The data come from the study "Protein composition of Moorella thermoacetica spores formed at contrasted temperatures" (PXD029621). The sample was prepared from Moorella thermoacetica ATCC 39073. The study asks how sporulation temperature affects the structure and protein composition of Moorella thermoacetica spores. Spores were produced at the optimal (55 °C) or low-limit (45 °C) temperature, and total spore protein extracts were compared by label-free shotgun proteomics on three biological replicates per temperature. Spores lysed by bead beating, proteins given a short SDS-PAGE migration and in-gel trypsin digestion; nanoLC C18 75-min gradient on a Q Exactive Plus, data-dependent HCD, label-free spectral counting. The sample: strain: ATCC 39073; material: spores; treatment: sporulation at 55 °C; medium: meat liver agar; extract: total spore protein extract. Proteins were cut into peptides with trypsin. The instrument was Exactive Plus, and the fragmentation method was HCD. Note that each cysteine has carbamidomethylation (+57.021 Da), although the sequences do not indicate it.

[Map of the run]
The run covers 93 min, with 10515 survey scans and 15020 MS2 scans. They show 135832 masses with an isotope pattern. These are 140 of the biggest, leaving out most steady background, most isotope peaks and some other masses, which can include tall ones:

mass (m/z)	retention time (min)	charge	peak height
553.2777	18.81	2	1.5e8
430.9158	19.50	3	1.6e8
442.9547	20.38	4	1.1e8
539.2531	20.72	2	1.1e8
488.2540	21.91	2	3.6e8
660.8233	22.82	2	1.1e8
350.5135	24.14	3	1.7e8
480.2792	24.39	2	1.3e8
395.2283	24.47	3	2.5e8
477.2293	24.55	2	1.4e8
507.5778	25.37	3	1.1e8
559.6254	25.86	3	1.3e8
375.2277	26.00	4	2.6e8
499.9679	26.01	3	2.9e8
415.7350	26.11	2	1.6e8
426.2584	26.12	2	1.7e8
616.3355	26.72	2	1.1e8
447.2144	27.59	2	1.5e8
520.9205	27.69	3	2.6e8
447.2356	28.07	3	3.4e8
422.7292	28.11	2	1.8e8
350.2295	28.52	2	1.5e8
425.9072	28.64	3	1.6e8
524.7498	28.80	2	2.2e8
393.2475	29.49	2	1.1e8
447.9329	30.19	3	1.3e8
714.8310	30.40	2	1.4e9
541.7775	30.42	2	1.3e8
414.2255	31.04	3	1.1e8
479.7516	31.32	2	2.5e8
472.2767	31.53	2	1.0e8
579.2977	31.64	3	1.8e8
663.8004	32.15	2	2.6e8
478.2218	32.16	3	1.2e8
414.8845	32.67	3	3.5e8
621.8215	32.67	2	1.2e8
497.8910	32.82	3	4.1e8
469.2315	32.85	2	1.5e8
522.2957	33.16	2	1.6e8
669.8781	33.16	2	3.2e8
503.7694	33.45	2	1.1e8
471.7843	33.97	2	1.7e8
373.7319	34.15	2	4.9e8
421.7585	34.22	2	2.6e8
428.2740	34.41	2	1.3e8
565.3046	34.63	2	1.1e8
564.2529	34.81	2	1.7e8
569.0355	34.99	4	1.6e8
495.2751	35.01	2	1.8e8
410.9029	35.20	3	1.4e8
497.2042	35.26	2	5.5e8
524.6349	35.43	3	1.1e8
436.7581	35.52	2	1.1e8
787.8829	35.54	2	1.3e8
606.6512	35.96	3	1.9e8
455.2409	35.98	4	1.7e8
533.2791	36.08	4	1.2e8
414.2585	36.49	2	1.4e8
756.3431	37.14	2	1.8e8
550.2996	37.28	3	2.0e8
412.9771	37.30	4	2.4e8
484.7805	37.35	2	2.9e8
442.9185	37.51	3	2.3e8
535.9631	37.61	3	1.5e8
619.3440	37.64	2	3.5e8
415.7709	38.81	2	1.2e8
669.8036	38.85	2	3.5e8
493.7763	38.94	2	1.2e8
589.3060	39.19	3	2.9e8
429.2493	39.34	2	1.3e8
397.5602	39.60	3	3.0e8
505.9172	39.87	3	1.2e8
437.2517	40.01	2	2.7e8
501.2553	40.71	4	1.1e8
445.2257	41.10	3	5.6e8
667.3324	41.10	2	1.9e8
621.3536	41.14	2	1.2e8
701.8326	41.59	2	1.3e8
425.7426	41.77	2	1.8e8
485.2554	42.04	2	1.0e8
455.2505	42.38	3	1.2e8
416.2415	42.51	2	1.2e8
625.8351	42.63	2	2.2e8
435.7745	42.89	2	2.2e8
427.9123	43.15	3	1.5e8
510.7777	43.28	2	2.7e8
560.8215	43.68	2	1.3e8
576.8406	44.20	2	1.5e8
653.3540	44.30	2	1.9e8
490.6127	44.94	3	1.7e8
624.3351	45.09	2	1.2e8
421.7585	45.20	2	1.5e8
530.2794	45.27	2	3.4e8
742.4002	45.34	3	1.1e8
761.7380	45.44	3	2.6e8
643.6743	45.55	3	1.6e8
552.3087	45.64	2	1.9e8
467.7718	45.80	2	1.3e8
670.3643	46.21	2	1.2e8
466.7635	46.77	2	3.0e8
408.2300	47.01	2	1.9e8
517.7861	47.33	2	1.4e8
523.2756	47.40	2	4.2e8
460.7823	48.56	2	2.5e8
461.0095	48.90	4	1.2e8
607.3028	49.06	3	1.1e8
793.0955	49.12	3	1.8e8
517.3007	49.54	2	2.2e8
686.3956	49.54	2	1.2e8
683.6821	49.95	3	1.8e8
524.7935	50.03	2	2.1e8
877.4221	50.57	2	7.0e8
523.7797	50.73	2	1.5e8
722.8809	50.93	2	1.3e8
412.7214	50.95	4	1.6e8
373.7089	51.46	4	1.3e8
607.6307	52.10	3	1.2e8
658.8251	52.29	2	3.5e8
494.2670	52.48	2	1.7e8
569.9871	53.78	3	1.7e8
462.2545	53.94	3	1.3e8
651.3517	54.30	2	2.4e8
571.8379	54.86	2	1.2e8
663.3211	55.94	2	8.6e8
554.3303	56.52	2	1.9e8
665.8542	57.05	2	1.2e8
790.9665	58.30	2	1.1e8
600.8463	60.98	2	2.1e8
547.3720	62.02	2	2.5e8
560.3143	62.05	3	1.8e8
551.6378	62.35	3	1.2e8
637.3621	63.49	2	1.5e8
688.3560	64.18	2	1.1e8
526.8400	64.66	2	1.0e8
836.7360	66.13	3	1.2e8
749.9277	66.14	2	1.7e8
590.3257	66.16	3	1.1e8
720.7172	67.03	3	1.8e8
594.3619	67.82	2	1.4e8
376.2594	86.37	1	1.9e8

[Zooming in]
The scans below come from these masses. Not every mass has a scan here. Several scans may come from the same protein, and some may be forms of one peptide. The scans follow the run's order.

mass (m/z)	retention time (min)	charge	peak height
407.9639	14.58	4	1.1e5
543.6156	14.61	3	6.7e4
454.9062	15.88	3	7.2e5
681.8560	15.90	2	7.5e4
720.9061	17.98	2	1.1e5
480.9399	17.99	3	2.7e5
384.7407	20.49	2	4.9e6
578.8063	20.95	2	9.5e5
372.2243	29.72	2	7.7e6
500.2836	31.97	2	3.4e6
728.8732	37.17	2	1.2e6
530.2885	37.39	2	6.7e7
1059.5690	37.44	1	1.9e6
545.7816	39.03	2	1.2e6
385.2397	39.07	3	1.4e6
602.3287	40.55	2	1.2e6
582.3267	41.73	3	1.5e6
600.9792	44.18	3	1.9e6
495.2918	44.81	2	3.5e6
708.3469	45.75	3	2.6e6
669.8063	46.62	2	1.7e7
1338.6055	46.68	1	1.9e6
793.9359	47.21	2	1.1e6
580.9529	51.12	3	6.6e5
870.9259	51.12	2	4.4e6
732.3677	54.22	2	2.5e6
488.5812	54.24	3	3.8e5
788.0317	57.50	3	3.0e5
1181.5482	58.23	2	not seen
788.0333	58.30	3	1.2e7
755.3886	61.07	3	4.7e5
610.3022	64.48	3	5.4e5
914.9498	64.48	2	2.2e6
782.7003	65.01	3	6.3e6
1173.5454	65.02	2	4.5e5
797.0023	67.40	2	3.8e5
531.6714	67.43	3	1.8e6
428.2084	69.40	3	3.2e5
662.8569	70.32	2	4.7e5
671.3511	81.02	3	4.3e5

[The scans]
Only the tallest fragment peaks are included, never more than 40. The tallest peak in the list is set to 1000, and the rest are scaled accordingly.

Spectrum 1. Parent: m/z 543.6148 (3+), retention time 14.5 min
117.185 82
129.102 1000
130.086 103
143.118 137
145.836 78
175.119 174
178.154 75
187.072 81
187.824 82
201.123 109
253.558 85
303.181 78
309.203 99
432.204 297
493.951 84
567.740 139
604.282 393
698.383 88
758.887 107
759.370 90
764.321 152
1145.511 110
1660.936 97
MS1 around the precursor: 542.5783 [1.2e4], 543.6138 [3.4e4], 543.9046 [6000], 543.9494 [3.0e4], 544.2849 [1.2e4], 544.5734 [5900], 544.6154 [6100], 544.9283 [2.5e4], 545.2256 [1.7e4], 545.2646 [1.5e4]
Peak annotations: 175.119 -> y1 +R; 432.204 -> y3 +PC; 604.282 -> y5 +TA; 764.321 -> y6 +C; 1145.511 -> y10; 143.118 -> a2
Potential peptides:
  LGGKKPGQVCTAPCR: good, 90%

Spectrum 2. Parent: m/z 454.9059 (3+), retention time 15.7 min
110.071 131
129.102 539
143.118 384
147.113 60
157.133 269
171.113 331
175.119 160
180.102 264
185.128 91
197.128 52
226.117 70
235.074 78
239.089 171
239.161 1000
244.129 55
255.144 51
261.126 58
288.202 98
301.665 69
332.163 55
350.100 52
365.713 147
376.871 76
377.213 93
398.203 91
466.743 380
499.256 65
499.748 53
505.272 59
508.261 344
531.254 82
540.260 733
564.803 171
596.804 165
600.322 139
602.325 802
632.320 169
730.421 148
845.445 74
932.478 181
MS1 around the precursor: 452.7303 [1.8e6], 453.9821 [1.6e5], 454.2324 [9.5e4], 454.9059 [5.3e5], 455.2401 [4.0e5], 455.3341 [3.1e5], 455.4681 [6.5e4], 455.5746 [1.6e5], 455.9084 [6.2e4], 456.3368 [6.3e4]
Peak annotations: 175.119 -> y1 +R; 377.213 -> y3 +TT; 505.272 -> y4 +Q; 602.325 -> y5 +P; 301.665 -> y5 2+; 730.421 -> y6 +K; 365.713 -> y6 2+; 845.445 -> y7 +D; 932.478 -> y8 +S; 466.743 -> y8 2+; 540.260 -> y9 2+ +M[+15.9949]; 596.804 -> y10 2+ +I; 398.203 -> y10 3+; 632.320 -> y11 2+ +A; 171.113 -> b2 +VA; 508.261 -> y9-CH4SO 2+; 531.254 -> y9-H2O 2+; 564.803 -> y10-CH4SO 2+; 600.322 -> y11-CH4SO 2+; 143.118 -> a2; 157.133 -> AI-CO internal; 185.128 -> AI internal; 226.117 -> PQ internal; 235.074 -> M[+15.9949]S internal; 244.129 -> DK internal; 261.126 -> IM[+15.9949] internal; 332.163 -> AIM[+15.9949] internal; 350.100 -> M[+15.9949]SD internal
Potential peptides:
  VAIM[+15.9949]SDKPQTTR: firm, 99%

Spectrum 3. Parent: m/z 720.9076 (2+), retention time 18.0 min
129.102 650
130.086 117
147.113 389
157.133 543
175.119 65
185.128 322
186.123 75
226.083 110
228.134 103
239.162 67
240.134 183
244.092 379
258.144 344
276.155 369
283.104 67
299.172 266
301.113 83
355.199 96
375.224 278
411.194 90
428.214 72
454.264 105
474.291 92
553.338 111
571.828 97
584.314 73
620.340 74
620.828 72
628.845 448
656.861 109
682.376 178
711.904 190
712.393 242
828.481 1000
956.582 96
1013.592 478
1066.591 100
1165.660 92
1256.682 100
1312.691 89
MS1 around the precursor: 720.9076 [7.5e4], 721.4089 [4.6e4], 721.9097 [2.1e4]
Peak annotations: 147.113 -> y1 +K; 276.155 -> y2 +E; 375.224 -> y3 +V; 474.291 -> y4 +V; 828.481 -> y7 +PEK; 956.582 -> y8 +K; 1013.592 -> y9 +G; 571.828 -> y10 2+ +E; 1256.682 -> y11 +N; 628.845 -> y11 2+; 185.128 -> b2 +AL; 299.172 -> b3 +N; 428.214 -> b4 +E; 1066.591 -> b10; 1165.660 -> b11 +V; 129.102 -> y1-H2O; 130.086 -> y1-NH3; 258.144 -> y2-H2O; 620.340 -> y11-NH3 2+; 157.133 -> a2; 711.904 -> parent-H2O 2+; 712.393 -> parent-NH3 2+; 186.123 -> GK internal; 226.083 -> NE-H2O internal; 228.134 -> LN internal; 244.092 -> NE internal; 283.104 -> NEG-H2O internal; 301.113 -> NEG internal; 355.199 -> KPE internal; 454.264 -> PEKV internal; 553.338 -> PEKVV internal; 682.376 -> PEKVVE internal
Potential peptides:
  ALNEGKPEKVVEK: firm, 99%

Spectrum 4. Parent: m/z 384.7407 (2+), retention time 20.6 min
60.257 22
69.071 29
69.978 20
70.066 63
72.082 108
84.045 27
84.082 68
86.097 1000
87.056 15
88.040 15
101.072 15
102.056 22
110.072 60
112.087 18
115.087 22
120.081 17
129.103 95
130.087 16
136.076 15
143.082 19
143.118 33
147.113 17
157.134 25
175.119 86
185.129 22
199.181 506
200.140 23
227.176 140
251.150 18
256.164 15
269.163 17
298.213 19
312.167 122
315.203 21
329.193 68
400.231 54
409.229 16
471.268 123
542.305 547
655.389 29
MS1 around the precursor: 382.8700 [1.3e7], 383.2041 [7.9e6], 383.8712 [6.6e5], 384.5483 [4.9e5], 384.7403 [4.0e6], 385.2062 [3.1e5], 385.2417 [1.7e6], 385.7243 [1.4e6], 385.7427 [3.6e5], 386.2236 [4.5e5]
Peak annotations: 175.119 -> y1 +R; 329.193 -> y3 +PG; 400.231 -> y4 +A; 471.268 -> y5 +A; 542.305 -> y6 +A; 655.389 -> y7 +I; 227.176 -> b2 +II; 298.213 -> b3 +A; 312.167 -> y3-NH3; 199.181 -> a2; 115.087 -> AA-CO internal; 143.082 -> AA internal; 157.134 -> IA-CO internal; 185.129 -> IA internal; 256.164 -> IAA internal; 70.066 -> Imm-P; 86.097 -> Imm-L/I; 112.087 -> Imm-R-NH3
Potential peptides:
  IIAAAPGR: firm, 99%

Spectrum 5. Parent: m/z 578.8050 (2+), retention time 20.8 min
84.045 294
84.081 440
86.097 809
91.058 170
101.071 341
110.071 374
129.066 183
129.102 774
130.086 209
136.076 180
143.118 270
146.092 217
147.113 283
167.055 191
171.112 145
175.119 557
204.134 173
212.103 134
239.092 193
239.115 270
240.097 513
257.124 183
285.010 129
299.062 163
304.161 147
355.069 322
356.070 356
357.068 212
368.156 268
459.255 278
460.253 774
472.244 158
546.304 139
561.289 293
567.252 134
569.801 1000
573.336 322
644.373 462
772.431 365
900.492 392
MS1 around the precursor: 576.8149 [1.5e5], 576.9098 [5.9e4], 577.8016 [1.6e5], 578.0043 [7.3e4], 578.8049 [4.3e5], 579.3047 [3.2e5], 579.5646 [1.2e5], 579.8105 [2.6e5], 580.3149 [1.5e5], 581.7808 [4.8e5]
Peak annotations: 175.119 -> y1 +R; 304.161 -> y2 +E; 460.253 -> y4 +GV; 573.336 -> y5 +L; 644.373 -> y6 +A; 772.431 -> y7 +Q; 900.492 -> y8 +Q; 257.124 -> b2 +QQ; 239.115 -> b2-H2O; 240.097 -> b2-NH3; 368.156 -> b3-NH3; 567.252 -> b5-NH3; 101.071 -> a1; 569.801 -> parent-H2O 2+; 143.118 -> LG-CO internal; 171.112 -> LG internal; 84.045 -> Imm-E-H2O; 86.097 -> Imm-L/I
Potential peptides:
  QQQQALGVER: firm, 99%

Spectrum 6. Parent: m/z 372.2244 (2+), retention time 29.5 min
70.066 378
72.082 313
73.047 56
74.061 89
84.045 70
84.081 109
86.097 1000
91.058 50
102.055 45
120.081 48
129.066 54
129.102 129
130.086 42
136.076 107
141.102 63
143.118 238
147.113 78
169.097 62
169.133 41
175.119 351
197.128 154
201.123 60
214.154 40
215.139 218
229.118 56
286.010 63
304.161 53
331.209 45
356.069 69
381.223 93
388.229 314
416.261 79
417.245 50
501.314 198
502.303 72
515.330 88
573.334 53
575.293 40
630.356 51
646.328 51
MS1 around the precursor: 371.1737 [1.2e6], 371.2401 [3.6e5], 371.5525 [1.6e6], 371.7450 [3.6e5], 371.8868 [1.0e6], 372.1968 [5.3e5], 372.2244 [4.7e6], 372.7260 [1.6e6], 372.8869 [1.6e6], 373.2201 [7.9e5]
Peak annotations: 175.119 -> y1 +R; 416.261 -> y4 +AAV; 515.330 -> y5 +V; 630.356 -> y6 +D; 229.118 -> b2 +LD; 201.123 -> a2; 72.082 -> Imm-V; 86.097 -> Imm-L/I
Potential peptides:
  LDVAAVR: fair, 80%
  EILGGVR: speculative, 5%

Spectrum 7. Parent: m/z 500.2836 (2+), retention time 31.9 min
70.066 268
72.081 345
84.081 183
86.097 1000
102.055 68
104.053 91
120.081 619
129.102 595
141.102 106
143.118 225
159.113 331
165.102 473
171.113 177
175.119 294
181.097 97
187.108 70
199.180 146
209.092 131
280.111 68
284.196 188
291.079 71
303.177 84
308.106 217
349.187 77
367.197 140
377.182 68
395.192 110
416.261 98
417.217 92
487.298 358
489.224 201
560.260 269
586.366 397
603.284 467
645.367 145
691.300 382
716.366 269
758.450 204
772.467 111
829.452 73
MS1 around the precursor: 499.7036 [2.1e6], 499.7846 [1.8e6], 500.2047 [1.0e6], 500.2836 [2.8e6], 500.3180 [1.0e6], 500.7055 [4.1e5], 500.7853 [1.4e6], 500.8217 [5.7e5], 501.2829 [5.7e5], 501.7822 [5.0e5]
Peak annotations: 175.119 -> y1 +R; 303.177 -> y2 +Q; 417.217 -> y4 +GG; 603.284 -> y6 +GE; 716.366 -> y7 +I; 829.452 -> y8 +I; 171.113 -> b2 +GI; 284.196 -> b3 +I; 143.118 -> a2; 86.097 -> Imm-L/I; 102.055 -> Imm-E
Potential peptides:
  GIIIGEGGQR: firm, 99%

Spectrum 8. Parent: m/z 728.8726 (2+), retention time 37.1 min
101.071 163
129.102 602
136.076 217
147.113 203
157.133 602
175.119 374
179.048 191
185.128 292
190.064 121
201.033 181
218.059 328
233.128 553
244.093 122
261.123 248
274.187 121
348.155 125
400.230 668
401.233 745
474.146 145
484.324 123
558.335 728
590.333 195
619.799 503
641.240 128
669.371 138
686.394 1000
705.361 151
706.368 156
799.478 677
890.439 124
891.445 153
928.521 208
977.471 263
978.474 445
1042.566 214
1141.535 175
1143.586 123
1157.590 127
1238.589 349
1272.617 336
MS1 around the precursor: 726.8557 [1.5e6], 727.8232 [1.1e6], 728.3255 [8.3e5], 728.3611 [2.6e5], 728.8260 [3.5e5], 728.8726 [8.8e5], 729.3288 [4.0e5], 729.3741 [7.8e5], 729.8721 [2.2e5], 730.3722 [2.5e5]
Peak annotations: 175.119 -> y1 +R; 274.187 -> y2 +V; 558.335 -> y6; 686.394 -> y7 +Q; 799.478 -> y8 +I; 928.521 -> y9 +E; 1042.566 -> y10 +N; 1157.590 -> y11 +D; 1272.617 -> y12 +D; 185.128 -> b2 +AL; 669.371 -> y7-NH3; 641.240 -> b6-NH3; 157.133 -> a2; 244.093 -> NE internal; 474.146 -> DDNE internal; 101.071 -> Imm-Q
Potential peptides:
  ALDDNEIQGGAVVR: firm, 99%
Probable second peptide in the scan: GCPYSGQDGCLLK (2+), giving 147.113 -> y1; 218.059 -> b2; 590.333 -> y5; 705.361 -> y6; 890.439 -> y8; 977.471 -> y9

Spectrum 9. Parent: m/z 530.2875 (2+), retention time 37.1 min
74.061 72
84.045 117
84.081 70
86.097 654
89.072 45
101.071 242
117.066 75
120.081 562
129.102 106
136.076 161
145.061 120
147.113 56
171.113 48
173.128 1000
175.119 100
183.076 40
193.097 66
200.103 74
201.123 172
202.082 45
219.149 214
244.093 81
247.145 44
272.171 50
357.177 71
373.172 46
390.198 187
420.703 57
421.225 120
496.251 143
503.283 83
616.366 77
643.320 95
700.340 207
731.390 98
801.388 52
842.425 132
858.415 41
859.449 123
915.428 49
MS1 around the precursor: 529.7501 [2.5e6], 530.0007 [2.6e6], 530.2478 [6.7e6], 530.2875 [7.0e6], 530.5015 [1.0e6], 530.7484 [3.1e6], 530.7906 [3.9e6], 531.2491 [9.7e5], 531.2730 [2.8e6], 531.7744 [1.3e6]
Peak annotations: 147.113 -> y1 +K; 390.198 -> y3 +NE; 503.283 -> y4 +I; 616.366 -> y5 +L; 731.390 -> y6 +D; 859.449 -> y7 +Q; 201.123 -> b2 +TV; 129.102 -> y1-H2O; 373.172 -> y3-NH3; 842.425 -> y7-NH3; 421.225 -> y7-H2O 2+; 74.061 -> a1; 173.128 -> a2; 244.093 -> QD internal; 357.177 -> QDL internal; 84.045 -> Imm-E-H2O; 84.081 -> Imm-K-NH3; 86.097 -> Imm-L/I; 101.071 -> Imm-Q
Potential peptides:
  TVQDLINEK: firm, 99%

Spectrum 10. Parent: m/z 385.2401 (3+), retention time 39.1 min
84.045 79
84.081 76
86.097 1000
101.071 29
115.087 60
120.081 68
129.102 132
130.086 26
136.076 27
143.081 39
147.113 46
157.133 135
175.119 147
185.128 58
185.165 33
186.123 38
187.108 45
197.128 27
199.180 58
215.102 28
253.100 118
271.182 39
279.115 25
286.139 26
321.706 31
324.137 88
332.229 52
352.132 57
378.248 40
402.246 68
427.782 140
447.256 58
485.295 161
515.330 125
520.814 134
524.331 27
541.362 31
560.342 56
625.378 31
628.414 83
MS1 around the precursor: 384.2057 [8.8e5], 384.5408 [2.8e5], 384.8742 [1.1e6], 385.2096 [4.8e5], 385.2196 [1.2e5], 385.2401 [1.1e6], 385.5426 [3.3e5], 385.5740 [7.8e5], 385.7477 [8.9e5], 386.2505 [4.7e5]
Peak annotations: 175.119 -> y1 +R; 541.362 -> y4 +PLR; 271.182 -> y4 2+; 321.706 -> y5 2+ +T; 378.248 -> y6 2+ +I; 427.782 -> y7 2+ +V; 485.295 -> y8 2+ +D; 520.814 -> y9 2+ +A; 185.128 -> b2 +LA; 524.331 -> y4-NH3; 625.378 -> y5-NH3; 157.133 -> a2; 187.108 -> DV-CO internal; 215.102 -> DV internal; 286.139 -> ADV internal; 86.097 -> Imm-L/I
Potential peptides:
  LADVITPLRR: firm, 99%

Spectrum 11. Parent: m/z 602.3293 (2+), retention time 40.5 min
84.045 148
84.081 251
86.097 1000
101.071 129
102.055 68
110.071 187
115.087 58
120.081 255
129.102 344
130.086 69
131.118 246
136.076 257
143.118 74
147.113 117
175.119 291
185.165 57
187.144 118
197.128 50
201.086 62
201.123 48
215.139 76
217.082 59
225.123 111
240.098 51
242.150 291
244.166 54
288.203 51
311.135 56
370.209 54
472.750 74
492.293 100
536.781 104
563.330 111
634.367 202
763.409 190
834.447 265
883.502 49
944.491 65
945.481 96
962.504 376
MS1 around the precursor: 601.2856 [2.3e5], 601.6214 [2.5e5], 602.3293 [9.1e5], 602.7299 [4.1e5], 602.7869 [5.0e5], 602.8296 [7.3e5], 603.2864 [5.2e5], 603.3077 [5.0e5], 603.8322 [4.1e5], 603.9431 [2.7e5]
Peak annotations: 175.119 -> y1 +R; 288.203 -> y2 +I; 492.293 -> y4 +GF; 563.330 -> y5 +A; 634.367 -> y6 +A; 763.409 -> y7 +E; 834.447 -> y8 +A; 962.504 -> y9 +Q; 242.150 -> b2 +LQ; 370.209 -> b3 +Q; 944.491 -> y9-H2O; 945.481 -> y9-NH3; 472.750 -> y9-H2O 2+; 536.781 -> y10-H2O 2+; 225.123 -> b2-NH3; 201.086 -> AE internal; 84.045 -> Imm-E-H2O; 86.097 -> Imm-L/I; 101.071 -> Imm-Q; 102.055 -> Imm-E; 120.081 -> Imm-F
Potential peptides:
  LQQAEAAGFIR: firm, 99%

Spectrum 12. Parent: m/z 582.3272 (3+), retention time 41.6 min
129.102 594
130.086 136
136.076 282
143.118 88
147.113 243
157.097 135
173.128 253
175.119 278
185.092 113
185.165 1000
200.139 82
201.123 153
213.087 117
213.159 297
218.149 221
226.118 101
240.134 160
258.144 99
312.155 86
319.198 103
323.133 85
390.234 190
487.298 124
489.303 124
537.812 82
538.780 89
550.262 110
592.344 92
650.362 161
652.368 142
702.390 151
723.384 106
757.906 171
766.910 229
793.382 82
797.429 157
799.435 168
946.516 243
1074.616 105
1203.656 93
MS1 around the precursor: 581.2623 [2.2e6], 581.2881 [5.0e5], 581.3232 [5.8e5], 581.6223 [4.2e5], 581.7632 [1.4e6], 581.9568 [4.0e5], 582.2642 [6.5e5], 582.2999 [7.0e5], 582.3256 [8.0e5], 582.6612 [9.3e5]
Peak annotations: 147.113 -> y1 +K; 218.149 -> y2 +A; 319.198 -> y3 +T; 390.234 -> y4 +A; 489.303 -> y5 +V; 946.516 -> y9; 1074.616 -> y10 +K; 537.812 -> y10 2+; 1203.656 -> y11 +E; 702.390 -> y13 2+ +TV; 766.910 -> y14 2+ +E; 213.159 -> b2 +VI; 129.102 -> y1-H2O; 130.086 -> y1-NH3; 200.139 -> y2-H2O; 201.123 -> y2-NH3; 757.906 -> y14-H2O 2+; 185.165 -> a2; 240.134 -> EK-H2O internal; 258.144 -> EK internal
Potential peptides:
  VIETVEKSEQLVATAK: firm, 99%

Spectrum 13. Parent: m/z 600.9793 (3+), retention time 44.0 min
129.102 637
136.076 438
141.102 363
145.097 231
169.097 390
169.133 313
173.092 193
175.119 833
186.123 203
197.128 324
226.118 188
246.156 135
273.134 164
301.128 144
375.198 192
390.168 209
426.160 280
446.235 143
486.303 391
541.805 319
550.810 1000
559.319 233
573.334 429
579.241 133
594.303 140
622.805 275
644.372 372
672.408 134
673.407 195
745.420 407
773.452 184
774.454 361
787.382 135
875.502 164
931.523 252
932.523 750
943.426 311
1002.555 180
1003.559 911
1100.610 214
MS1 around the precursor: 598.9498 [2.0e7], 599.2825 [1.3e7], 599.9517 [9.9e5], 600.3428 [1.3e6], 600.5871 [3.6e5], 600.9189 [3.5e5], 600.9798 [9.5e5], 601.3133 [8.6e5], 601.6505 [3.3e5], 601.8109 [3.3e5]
Peak annotations: 175.119 -> y1 +R; 486.303 -> y4 +PLT; 573.334 -> y5 +S; 644.372 -> y6 +A; 745.420 -> y7 +T; 173.092 -> b2 +TA; 594.303 -> b7; 943.426 -> b10 +YEG; 186.123 -> y3-H2O 2+; 145.097 -> a2; 136.076 -> Imm-Y
Potential peptides:
  TAGAHGVYEGLTASPLTR: good, 90%
Probable second peptide in the scan: VPAGTTILEAAR (2+), giving 197.128 -> b2; 246.156 -> y2; 446.235 -> y4; 559.319 -> y5; 672.408 -> y6; 773.452 -> y7; 931.523 -> y9; 1002.555 -> y10

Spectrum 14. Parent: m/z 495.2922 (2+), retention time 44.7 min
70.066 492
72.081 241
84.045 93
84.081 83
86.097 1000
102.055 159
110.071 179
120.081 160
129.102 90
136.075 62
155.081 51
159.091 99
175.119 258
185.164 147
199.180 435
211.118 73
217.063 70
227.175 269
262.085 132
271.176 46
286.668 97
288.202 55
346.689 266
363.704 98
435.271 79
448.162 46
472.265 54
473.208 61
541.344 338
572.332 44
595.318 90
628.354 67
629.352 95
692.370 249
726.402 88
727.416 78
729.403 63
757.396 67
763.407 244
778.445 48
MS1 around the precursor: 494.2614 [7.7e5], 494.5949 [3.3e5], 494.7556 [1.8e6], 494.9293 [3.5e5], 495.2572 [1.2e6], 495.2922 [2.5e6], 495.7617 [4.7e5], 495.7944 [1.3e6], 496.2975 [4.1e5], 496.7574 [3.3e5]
Peak annotations: 175.119 -> y1 +R; 288.202 -> y2 +L; 595.318 -> y5 +GSY; 692.370 -> y6 +P; 346.689 -> y6 2+; 763.407 -> y7 +A; 227.175 -> b2 +II; 271.176 -> y2-NH3; 199.180 -> a2; 155.081 -> PG internal; 70.066 -> Imm-P; 86.097 -> Imm-L/I; 136.075 -> Imm-Y
Potential peptides:
  IIAPGSYLR: firm, 99%

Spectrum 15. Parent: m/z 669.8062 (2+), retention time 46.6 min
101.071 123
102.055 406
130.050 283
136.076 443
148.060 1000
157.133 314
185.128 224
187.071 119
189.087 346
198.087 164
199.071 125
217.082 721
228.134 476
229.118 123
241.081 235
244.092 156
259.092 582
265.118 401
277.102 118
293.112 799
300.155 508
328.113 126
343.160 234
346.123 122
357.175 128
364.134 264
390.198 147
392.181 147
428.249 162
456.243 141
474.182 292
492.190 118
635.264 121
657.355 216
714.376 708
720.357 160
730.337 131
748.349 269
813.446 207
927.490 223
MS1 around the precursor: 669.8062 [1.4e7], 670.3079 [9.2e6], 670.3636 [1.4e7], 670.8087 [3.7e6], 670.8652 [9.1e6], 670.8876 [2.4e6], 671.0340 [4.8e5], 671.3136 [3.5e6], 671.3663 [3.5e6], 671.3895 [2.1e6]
Peak annotations: 148.060 -> y1 +E; 277.102 -> y2 +E; 364.134 -> y3 +S; 492.190 -> y4 +Q; 293.112 -> b2 +YE; 392.181 -> b3 +V; 635.264 -> b6 +GEG; 748.349 -> b7 +I; 130.050 -> y1-H2O; 259.092 -> y2-H2O; 346.123 -> y3-H2O; 474.182 -> y4-H2O; 730.337 -> b7-H2O; 265.118 -> a2; 720.357 -> a7; 187.071 -> GE internal; 189.087 -> SE-CO internal; 199.071 -> SE-H2O internal; 217.082 -> SE internal; 228.134 -> VQ internal; 229.118 -> EV internal; 244.092 -> GEG internal; 300.155 -> EGI internal; 343.160 -> VGEG internal; 357.175 -> GEGI internal; 428.249 -> IVQS internal; 101.071 -> Imm-Q; 102.055 -> Imm-E; 136.076 -> Imm-Y
Potential peptides:
  YEVGEGIVQSEE: firm, 99%

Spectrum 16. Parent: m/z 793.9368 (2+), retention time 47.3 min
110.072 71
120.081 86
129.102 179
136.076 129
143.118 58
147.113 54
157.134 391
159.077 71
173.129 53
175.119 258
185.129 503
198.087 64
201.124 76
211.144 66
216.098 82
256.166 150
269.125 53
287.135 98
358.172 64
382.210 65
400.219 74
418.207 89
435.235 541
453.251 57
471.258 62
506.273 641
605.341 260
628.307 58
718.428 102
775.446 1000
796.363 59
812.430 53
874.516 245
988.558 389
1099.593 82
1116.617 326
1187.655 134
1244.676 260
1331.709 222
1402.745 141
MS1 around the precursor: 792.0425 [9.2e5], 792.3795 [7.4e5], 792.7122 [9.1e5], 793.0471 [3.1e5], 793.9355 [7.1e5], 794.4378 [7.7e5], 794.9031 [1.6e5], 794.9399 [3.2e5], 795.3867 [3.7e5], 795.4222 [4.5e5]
Peak annotations: 175.119 -> y1 +R; 435.235 -> y3 +PY; 506.273 -> y4 +A; 605.341 -> y5 +V; 718.428 -> y6 +L; 775.446 -> y7 +G; 874.516 -> y8 +V; 988.558 -> y9 +N; 1116.617 -> y10 +Q; 1187.655 -> y11 +A; 1244.676 -> y12 +G; 1331.709 -> y13 +S; 1402.745 -> y14 +A; 185.129 -> b2 +AL; 256.166 -> b3 +A; 400.219 -> b5 +SG; 471.258 -> b6 +A; 812.430 -> b9 +QNV; 418.207 -> y3-NH3; 1099.593 -> y10-NH3; 382.210 -> b5-H2O; 157.134 -> a2; 159.077 -> AS internal; 198.087 -> ASG-H2O internal; 216.098 -> ASG internal; 287.135 -> ASGA internal; 136.076 -> Imm-Y
Potential peptides:
  ALASGAQNVGLVAPYR: firm, 99%

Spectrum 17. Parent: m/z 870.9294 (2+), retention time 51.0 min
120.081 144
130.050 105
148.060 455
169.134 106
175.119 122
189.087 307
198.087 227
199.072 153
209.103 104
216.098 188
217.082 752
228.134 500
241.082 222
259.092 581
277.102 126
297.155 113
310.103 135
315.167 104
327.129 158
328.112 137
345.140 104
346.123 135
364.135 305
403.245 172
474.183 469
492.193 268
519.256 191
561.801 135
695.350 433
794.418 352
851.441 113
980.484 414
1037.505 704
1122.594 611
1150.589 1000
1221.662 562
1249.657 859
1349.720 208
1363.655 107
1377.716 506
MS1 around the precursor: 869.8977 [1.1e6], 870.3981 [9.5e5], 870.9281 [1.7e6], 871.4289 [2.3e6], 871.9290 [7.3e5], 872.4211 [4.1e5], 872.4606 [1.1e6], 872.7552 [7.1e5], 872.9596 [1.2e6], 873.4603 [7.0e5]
Compared with scan 15, the neutral mass is about 402.25 Da heavier. The peaks in common include that scan's y1, y2, y3 and y4. Moved by the same mass: scan 15's b2 to 695.350 (b5 here), b3 to 794.418 (b6 here), b6 to 1037.505 (b9 here), b7 to 1150.589 (b10 here).
Peak annotations: 148.060 -> y1 +E; 277.102 -> y2 +E; 364.135 -> y3 +S; 492.193 -> y4 +Q; 403.245 -> b3 +FVR; 695.350 -> b5 +YE; 794.418 -> b6 +V; 851.441 -> b7 +G; 980.484 -> b8 +E; 1037.505 -> b9 +G; 519.256 -> b9 2+; 1150.589 -> b10 +I; 1249.657 -> b11 +V; 1377.716 -> b12 +Q; 130.050 -> y1-H2O; 259.092 -> y2-H2O; 346.123 -> y3-H2O; 474.183 -> y4-H2O; 1122.594 -> a10; 1221.662 -> a11; 1349.720 -> a12; 189.087 -> SE-CO internal; 198.087 -> QS-H2O internal; 199.072 -> SE-H2O internal; 216.098 -> QS internal; 217.082 -> SE internal; 228.134 -> VQ internal; 297.155 -> VQS-H2O internal; 315.167 -> VQS internal; 327.129 -> QSE-H2O internal; 345.140 -> QSE internal; 120.081 -> Imm-F
Potential peptides:
  FVRYEVGEGIVQSEE: firm, 99%

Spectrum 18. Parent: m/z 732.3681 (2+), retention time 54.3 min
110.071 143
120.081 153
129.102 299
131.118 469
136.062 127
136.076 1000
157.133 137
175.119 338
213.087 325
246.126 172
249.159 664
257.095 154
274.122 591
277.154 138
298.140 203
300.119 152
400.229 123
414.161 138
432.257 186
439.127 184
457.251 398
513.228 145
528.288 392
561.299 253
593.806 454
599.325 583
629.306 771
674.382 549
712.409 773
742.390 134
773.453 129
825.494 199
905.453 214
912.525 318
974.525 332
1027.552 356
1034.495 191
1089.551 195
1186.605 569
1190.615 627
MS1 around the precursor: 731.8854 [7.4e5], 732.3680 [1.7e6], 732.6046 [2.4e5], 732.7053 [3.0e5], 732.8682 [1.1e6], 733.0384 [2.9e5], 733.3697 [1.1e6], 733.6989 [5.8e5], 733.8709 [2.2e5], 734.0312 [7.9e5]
Peak annotations: 175.119 -> y1 +R; 400.229 -> y4 +PGA; 457.251 -> y5 +G; 528.288 -> y6 +A; 599.325 -> y7 +A; 712.409 -> y8 +L; 825.494 -> y9 +I; 912.525 -> y10 +S; 1027.552 -> y11 +D; 1190.615 -> y12 +Y; 274.122 -> b2 +LC; 246.126 -> a2; 439.127 -> CYD internal; 136.076 -> Imm-Y
Potential peptides:
  LCYDSILAAGPGAR: firm, 99%

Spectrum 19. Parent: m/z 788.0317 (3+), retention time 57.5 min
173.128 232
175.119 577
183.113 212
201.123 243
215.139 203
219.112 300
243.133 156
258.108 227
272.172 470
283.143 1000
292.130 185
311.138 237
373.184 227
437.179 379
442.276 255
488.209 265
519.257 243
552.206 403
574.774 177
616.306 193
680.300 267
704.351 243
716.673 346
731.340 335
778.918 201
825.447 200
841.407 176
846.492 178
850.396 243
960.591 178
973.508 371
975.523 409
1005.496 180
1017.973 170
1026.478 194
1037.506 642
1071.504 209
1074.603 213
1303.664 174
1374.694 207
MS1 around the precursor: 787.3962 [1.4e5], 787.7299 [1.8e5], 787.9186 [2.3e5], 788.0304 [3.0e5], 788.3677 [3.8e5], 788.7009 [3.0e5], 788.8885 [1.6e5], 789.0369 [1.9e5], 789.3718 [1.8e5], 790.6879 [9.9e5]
Peak annotations: 175.119 -> y1 +R; 437.179 -> y3 +M[+15.9949]D; 552.206 -> y4 +D; 680.300 -> y5 +K; 1037.506 -> y8 +PFI; 519.257 -> y8 2+; 704.351 -> y11 2+ +LEQ; 1026.478 -> y16 2+; 311.138 -> b2 +FY; 373.184 -> y3-CH4SO; 488.209 -> y4-CH4SO; 616.306 -> y5-CH4SO; 973.508 -> y8-CH4SO; 574.774 -> y9-NH3 2+; 1017.973 -> y16-NH3 2+; 283.143 -> a2; 215.139 -> LE-CO internal; 243.133 -> LE internal; 258.108 -> QE internal; 292.130 -> YQ internal
Potential peptides:
  FYQENCLLEQPFIKDM[+15.9949]DR: good, 90%

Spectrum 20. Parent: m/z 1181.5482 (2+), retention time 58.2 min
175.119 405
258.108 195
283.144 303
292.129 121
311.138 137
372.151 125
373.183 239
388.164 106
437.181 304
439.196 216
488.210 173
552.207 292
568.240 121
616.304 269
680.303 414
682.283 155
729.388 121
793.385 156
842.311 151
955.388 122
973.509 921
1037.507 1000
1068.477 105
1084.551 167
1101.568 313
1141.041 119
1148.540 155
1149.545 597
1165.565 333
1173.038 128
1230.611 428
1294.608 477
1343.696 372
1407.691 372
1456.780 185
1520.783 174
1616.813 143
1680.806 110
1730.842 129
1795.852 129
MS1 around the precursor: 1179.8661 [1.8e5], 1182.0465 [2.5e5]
The same neutral mass as scan 19, at another charge. Shared peaks include scan 19's b2, y1, y3, y4, y5 and y8.
Peak annotations: 175.119 -> y1 +R; 437.181 -> y3 +M[+15.9949]D; 552.207 -> y4 +D; 680.303 -> y5 +K; 793.385 -> y6 +I; 1037.507 -> y8 +PF; 1165.565 -> y9 +Q; 1294.608 -> y10 +E; 1407.691 -> y11 +L; 1520.783 -> y12 +L; 1680.806 -> y13 +C; 311.138 -> b2 +FY; 439.196 -> b3 +Q; 568.240 -> b4 +E; 682.283 -> b5 +N; 842.311 -> b6 +C; 955.388 -> b7 +L; 1068.477 -> b8 +L; 373.183 -> y3-CH4SO; 488.210 -> y4-CH4SO; 616.304 -> y5-CH4SO; 729.388 -> y6-CH4SO; 973.509 -> y8-CH4SO; 1101.568 -> y9-CH4SO; 1148.540 -> y9-NH3; 1230.611 -> y10-CH4SO; 1343.696 -> y11-CH4SO; 1456.780 -> y12-CH4SO; 1616.813 -> y13-CH4SO; 1730.842 -> y14-CH4SO; 283.144 -> a2; 1149.545 -> parent-CH4SO 2+; 1173.038 -> parent-NH3 2+; 258.108 -> QE internal; 292.129 -> YQ internal; 372.151 -> QEN internal; 388.164 -> NCL internal
Potential peptides:
  FYQENCLLEQPFIKDM[+15.9949]DR: firm, 99%

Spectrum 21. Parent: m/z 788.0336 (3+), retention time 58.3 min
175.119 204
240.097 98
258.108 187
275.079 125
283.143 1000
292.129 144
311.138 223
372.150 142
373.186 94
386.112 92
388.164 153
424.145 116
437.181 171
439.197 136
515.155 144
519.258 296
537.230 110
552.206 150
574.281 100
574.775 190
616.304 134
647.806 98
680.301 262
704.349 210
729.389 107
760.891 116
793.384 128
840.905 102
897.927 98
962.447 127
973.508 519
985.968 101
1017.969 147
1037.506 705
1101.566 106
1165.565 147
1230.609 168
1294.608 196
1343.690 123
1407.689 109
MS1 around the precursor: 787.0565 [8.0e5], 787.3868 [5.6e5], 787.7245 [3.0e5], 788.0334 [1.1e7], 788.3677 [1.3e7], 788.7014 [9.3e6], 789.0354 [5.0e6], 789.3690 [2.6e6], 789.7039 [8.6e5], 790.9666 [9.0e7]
Same neutral mass as scan 20, at another charge and at about the same time. Recurring here: that scan's y3, y4, y5, y6, y8, y9, y10 and y11.
Peak annotations: 175.119 -> y1 +R; 437.181 -> y3 +M[+15.9949]D; 552.206 -> y4 +D; 680.301 -> y5 +K; 793.384 -> y6 +I; 1037.506 -> y8 +PF; 519.258 -> y8 2+; 1165.565 -> y9 +Q; 1294.608 -> y10 +E; 647.806 -> y10 2+; 1407.689 -> y11 +L; 704.349 -> y11 2+; 760.891 -> y12 2+ +L; 840.905 -> y13 2+ +C; 897.927 -> y14 2+ +N; 962.447 -> y15 2+ +E; 311.138 -> b2 +FY; 439.197 -> b3 +Q; 616.304 -> y5-CH4SO; 729.389 -> y6-CH4SO; 973.508 -> y8-CH4SO; 1101.566 -> y9-CH4SO; 574.281 -> y9-H2O 2+; 574.775 -> y9-NH3 2+; 1230.609 -> y10-CH4SO; 1343.690 -> y11-CH4SO; 1017.969 -> y16-NH3 2+; 283.143 -> a2; 240.097 -> QE-H2O internal; 258.108 -> QE internal; 275.079 -> NC internal; 292.129 -> YQ internal; 372.150 -> QEN internal; 373.186 -> QPF internal; 388.164 -> NCL internal
Potential peptides:
  FYQENCLLEQPFIKDM[+15.9949]DR: firm, 99%

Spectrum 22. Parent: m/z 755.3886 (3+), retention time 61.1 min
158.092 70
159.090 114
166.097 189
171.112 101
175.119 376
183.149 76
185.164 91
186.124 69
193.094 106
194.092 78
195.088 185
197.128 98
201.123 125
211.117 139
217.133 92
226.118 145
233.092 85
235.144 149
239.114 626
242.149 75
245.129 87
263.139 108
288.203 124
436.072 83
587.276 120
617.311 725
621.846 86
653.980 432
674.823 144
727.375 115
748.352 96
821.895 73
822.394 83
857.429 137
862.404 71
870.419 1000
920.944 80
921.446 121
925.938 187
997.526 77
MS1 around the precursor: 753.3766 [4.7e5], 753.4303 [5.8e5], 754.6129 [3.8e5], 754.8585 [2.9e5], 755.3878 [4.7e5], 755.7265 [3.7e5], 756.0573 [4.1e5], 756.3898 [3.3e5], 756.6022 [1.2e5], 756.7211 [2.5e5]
Peak annotations: no assignments
Potential peptides: no peptide assigned

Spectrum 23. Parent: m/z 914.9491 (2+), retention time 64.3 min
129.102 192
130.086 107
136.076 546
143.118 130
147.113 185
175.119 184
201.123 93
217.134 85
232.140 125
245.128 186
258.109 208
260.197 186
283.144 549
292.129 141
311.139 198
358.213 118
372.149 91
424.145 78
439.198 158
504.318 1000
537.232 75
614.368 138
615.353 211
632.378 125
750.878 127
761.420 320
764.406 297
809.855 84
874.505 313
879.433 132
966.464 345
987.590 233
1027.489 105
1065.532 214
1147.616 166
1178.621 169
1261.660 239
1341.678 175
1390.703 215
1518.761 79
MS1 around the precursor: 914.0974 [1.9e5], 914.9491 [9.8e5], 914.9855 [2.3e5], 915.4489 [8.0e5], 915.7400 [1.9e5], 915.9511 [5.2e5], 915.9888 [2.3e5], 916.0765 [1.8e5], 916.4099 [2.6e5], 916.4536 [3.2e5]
Relative to scan 19, the neutral mass is about 533.19 Da lighter. Recurring here: scan 19's b2. Shifted by that mass: that scan's y5 to 147.113 (y1 here), y8 to 504.318 (y4 here).
Peak annotations: 147.113 -> y1 +K; 260.197 -> y2 +I; 504.318 -> y4 +PF; 632.378 -> y5 +Q; 761.420 -> y6 +E; 874.505 -> y7 +L; 987.590 -> y8 +L; 1147.616 -> y9 +C; 1261.660 -> y10 +N; 1390.703 -> y11 +E; 1518.761 -> y12 +Q; 311.139 -> b2 +FY; 439.198 -> b3 +Q; 129.102 -> y1-H2O; 130.086 -> y1-NH3; 615.353 -> y5-NH3; 750.878 -> y12-H2O 2+; 283.144 -> a2; 217.134 -> PF-CO internal; 245.128 -> PF internal; 258.109 -> QE internal; 292.129 -> YQ internal; 358.213 -> PFI internal; 372.149 -> QEN internal; 136.076 -> Imm-Y
Potential peptides:
  FYQENCLLEQPFIK: firm, 99%

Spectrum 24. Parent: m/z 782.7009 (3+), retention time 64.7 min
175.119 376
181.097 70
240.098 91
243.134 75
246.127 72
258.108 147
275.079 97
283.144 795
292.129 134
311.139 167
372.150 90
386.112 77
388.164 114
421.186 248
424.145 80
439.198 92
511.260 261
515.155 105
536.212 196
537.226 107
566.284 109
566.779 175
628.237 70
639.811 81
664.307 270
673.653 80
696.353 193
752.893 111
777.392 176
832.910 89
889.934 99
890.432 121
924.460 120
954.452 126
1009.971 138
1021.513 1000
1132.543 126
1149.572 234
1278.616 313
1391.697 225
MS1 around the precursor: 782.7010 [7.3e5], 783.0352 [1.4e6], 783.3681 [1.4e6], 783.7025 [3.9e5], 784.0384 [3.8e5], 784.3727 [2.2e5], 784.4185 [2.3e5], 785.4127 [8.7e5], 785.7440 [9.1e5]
Compared with scan 19, this peptide measures about 15.99 Da lighter. The peaks in common include that scan's b2 and y1. Shifted by that mass, divided by the ion's charge: scan 19's y3 to 421.186, y4 to 536.212, y5 to 664.307, y8 to 1021.513, y8 2+ to 511.260.
Peak annotations: 175.119 -> y1 +R; 421.186 -> y3 +MD; 536.212 -> y4 +D; 664.307 -> y5 +K; 777.392 -> y6 +I; 924.460 -> y7 +F; 1021.513 -> y8 +P; 511.260 -> y8 2+; 1149.572 -> y9 +Q; 1278.616 -> y10 +E; 639.811 -> y10 2+; 1391.697 -> y11 +L; 696.353 -> y11 2+; 752.893 -> y12 2+ +L; 832.910 -> y13 2+ +C; 889.934 -> y14 2+ +N; 954.452 -> y15 2+ +E; 311.139 -> b2 +FY; 439.198 -> b3 +Q; 1132.543 -> y9-NH3; 566.284 -> y9-H2O 2+; 566.779 -> y9-NH3 2+; 1009.971 -> y16-NH3 2+; 283.144 -> a2; 240.098 -> QE-H2O internal; 243.134 -> LE internal; 258.108 -> QE internal; 275.079 -> NC internal; 292.129 -> YQ internal; 372.150 -> QEN internal; 388.164 -> NCL internal; 890.432 -> y14 2+ iso1
Potential peptides:
  FYQENCLLEQPFIKDMDR: firm, 99%

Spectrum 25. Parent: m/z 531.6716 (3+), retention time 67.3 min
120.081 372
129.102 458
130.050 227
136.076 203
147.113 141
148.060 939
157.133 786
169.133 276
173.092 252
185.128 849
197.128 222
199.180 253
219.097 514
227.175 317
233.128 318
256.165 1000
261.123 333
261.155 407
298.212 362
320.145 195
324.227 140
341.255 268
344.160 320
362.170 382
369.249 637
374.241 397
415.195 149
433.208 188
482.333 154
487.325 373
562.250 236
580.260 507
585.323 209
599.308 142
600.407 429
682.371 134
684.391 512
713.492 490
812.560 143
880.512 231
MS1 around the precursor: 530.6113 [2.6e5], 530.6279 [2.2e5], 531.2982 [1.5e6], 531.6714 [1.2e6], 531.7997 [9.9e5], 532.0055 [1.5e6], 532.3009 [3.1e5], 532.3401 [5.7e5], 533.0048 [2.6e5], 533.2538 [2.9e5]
Peak annotations: 147.113 -> y1 +K; 261.155 -> y2 +N; 374.241 -> y3 +L; 487.325 -> y4 +I; 600.407 -> y5 +L; 713.492 -> y6 +I; 812.560 -> y7 +V; 585.323 -> b5; 684.391 -> b6 +V; 880.512 -> b8 +PV; 129.102 -> y1-H2O
Potential peptides:
  LKEVDVPVILILNK: firm, 99%
Probable second peptide in the scan: ALALLPYTAE (2+), giving 148.060 -> y1; 185.128 -> b2; 219.097 -> y2; 256.165 -> b3; 320.145 -> y3; 369.249 -> b4; 482.333 -> b5; 580.260 -> y5

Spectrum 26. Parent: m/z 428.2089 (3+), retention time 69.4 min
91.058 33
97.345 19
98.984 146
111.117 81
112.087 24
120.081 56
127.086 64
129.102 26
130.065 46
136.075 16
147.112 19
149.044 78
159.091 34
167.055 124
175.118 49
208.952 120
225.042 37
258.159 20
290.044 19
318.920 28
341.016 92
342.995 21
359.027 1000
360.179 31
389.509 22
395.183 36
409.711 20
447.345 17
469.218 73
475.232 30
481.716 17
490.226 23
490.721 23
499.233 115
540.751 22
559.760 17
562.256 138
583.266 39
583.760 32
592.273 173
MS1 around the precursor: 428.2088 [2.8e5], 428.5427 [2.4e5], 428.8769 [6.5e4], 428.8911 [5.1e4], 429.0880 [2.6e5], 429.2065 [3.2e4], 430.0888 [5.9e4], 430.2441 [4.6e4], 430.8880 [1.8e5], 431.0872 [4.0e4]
Peak annotations: no assignments
Potential peptides: unassigned

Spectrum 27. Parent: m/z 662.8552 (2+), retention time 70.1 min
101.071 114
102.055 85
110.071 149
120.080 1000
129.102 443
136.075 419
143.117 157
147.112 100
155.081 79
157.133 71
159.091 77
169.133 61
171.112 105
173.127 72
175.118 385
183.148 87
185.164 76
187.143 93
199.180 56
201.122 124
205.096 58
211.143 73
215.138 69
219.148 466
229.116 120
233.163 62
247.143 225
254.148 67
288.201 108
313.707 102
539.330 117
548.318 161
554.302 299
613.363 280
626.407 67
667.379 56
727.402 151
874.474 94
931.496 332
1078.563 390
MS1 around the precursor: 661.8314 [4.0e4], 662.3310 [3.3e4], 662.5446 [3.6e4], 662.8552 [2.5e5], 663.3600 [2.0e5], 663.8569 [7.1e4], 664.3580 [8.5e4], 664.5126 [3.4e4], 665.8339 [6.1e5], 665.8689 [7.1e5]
Peak annotations: 175.118 -> y1 +R; 288.201 -> y2 +I; 613.363 -> y5 +PEV; 727.402 -> y6 +N; 874.474 -> y7 +F; 931.496 -> y8 +G; 1078.563 -> y9 +F; 247.143 -> b2 +VF; 219.148 -> a2; 201.122 -> EV-CO internal; 205.096 -> FG internal; 229.116 -> EV internal; 102.055 -> Imm-E; 120.080 -> Imm-F
Potential peptides:
  VFFGFNPEVIR: firm, 99%

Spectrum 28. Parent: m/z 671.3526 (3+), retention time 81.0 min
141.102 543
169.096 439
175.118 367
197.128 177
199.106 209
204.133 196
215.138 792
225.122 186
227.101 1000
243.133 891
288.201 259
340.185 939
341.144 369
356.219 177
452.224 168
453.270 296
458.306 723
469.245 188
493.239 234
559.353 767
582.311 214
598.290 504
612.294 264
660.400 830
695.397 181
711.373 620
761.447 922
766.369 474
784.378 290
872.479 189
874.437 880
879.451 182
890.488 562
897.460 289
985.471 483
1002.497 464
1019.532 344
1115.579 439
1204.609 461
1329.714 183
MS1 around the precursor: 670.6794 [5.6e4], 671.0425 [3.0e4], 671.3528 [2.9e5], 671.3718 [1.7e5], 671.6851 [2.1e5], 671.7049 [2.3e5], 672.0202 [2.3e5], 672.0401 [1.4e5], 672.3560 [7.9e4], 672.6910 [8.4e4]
Peak annotations: 204.133 -> y2 +GK; 469.245 -> y4 +QH; 598.290 -> y5 +E; 711.373 -> y6 +L; 874.437 -> y7 +Y; 1002.497 -> y8 +Q; 1115.579 -> y9 +L; 1329.714 -> y11 +TL; 169.096 -> b2 +AP; 612.294 -> b7; 784.378 -> b9 +AT; 897.460 -> b10 +L; 452.224 -> y4-NH3; 985.471 -> y8-NH3; 493.239 -> y8-NH3 2+; 766.369 -> b9-H2O; 879.451 -> b10-H2O; 141.102 -> a2; 341.144 -> PAGD internal
Potential peptides:
  APAGDSLATLLQYLEQHGK: firm, 99%
Probable second peptide in the scan: ELLPEIIGGAEETTTGILR (3+), giving 175.118 -> y1; 243.133 -> b2; 288.201 -> y2; 356.219 -> b3; 453.270 -> b4; 458.306 -> y4; 559.353 -> y5; 582.311 -> b5; 660.400 -> y6; 695.397 -> b6; 761.447 -> y7; 890.488 -> y8; 1019.532 -> y9; 1204.609 -> y12

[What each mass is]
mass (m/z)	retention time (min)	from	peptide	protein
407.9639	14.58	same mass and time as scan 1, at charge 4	LGGKKPGQVCTAPCR	Peptidase U32 (Q2RHS5)
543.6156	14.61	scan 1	LGGKKPGQVCTAPCR	Peptidase U32 (Q2RHS5)
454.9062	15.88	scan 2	VAIM[+15.9949]SDKPQTTR	era
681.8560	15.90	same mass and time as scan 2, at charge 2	VAIM[+15.9949]SDKPQTTR	era
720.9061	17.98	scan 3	ALNEGKPEKVVEK	tsf
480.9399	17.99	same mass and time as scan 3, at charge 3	ALNEGKPEKVVEK	tsf
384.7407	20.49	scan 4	IIAAAPGR	Glycerol 2-dehydrogenase (NAD+) (Q2RL94)
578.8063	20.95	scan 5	QQQQALGVER	DNA topoisomerase I (Q2RKN9)
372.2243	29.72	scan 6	LDVAAVR (uncertain)	era, if the peptide is right
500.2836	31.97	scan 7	GIIIGEGGQR	era
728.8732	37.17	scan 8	ALDDNEIQGGAVVR	DNA topoisomerase I (Q2RKN9)
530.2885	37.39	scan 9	TVQDLINEK	tsf
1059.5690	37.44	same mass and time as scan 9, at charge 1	TVQDLINEK	tsf
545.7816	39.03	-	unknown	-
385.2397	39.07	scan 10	LADVITPLRR	DNA topoisomerase I (Q2RKN9)
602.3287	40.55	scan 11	LQQAEAAGFIR	DNA topoisomerase I (Q2RKN9)
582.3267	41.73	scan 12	VIETVEKSEQLVATAK	DNA topoisomerase I (Q2RKN9)
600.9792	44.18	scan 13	TAGAHGVYEGLTASPLTR	Glycerol 2-dehydrogenase (NAD+) (Q2RL94)
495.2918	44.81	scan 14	IIAPGSYLR	Glycerol 2-dehydrogenase (NAD+) (Q2RL94)
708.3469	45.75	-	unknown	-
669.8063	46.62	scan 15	YEVGEGIVQSEE	tsf
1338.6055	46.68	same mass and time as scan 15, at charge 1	YEVGEGIVQSEE	tsf
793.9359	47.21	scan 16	ALASGAQNVGLVAPYR	DNA topoisomerase I (Q2RKN9)
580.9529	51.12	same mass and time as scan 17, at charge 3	FVRYEVGEGIVQSEE	tsf
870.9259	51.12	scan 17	FVRYEVGEGIVQSEE	tsf
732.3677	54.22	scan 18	LCYDSILAAGPGAR	Glycerol 2-dehydrogenase (NAD+) (Q2RL94)
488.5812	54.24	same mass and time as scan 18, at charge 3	LCYDSILAAGPGAR	Glycerol 2-dehydrogenase (NAD+) (Q2RL94)
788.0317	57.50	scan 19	FYQENCLLEQPFIKDM[+15.9949]DR	tsf
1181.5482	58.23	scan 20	FYQENCLLEQPFIKDM[+15.9949]DR	tsf
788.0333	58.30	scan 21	FYQENCLLEQPFIKDM[+15.9949]DR	tsf
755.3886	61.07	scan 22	unknown	-
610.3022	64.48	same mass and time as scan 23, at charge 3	FYQENCLLEQPFIK	tsf
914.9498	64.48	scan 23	FYQENCLLEQPFIK	tsf
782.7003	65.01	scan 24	FYQENCLLEQPFIKDMDR	tsf
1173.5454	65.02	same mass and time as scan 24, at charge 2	FYQENCLLEQPFIKDMDR	tsf
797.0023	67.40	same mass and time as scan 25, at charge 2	LKEVDVPVILILNK	era
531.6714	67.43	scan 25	LKEVDVPVILILNK	era
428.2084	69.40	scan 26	unknown	-
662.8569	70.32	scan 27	VFFGFNPEVIR	DNA topoisomerase I (Q2RKN9)
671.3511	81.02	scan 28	APAGDSLATLLQYLEQHGK	DNA topoisomerase I (Q2RKN9)

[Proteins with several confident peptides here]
- Scans 2, 7 and 25: 3 peptides of GTPase Era (era, Q2RKV9). These scans cover residues 32-43, 111-124 and 242-251 of its 301 residues. Scan 6 may belong here too.
- Scans 3, 9, 15, 17, 19, 20, 21, 23 and 24: 6 peptides of Elongation factor Ts (tsf, Q2RJP2). These scans cover residues 129-141, 150-176 and 189-203 of its 203 residues.
- Scans 4, 13, 14 and 18: 4 peptides of Glycerol 2-dehydrogenase (NAD+) (Moth_0464, Q2RL94). These scans cover residues 5-13, 157-164, 202-215 and 251-268 of its 363 residues.
- Scans 5, 8, 10, 11, 12, 16, 27 and 28: 8 peptides of DNA topoisomerase I (Moth_0675, Q2RKN9). These scans cover residues 221-234, 263-272, 288-303, 334-344, 346-356, 636-651, 739-757 and 828-837 of its 1041 residues.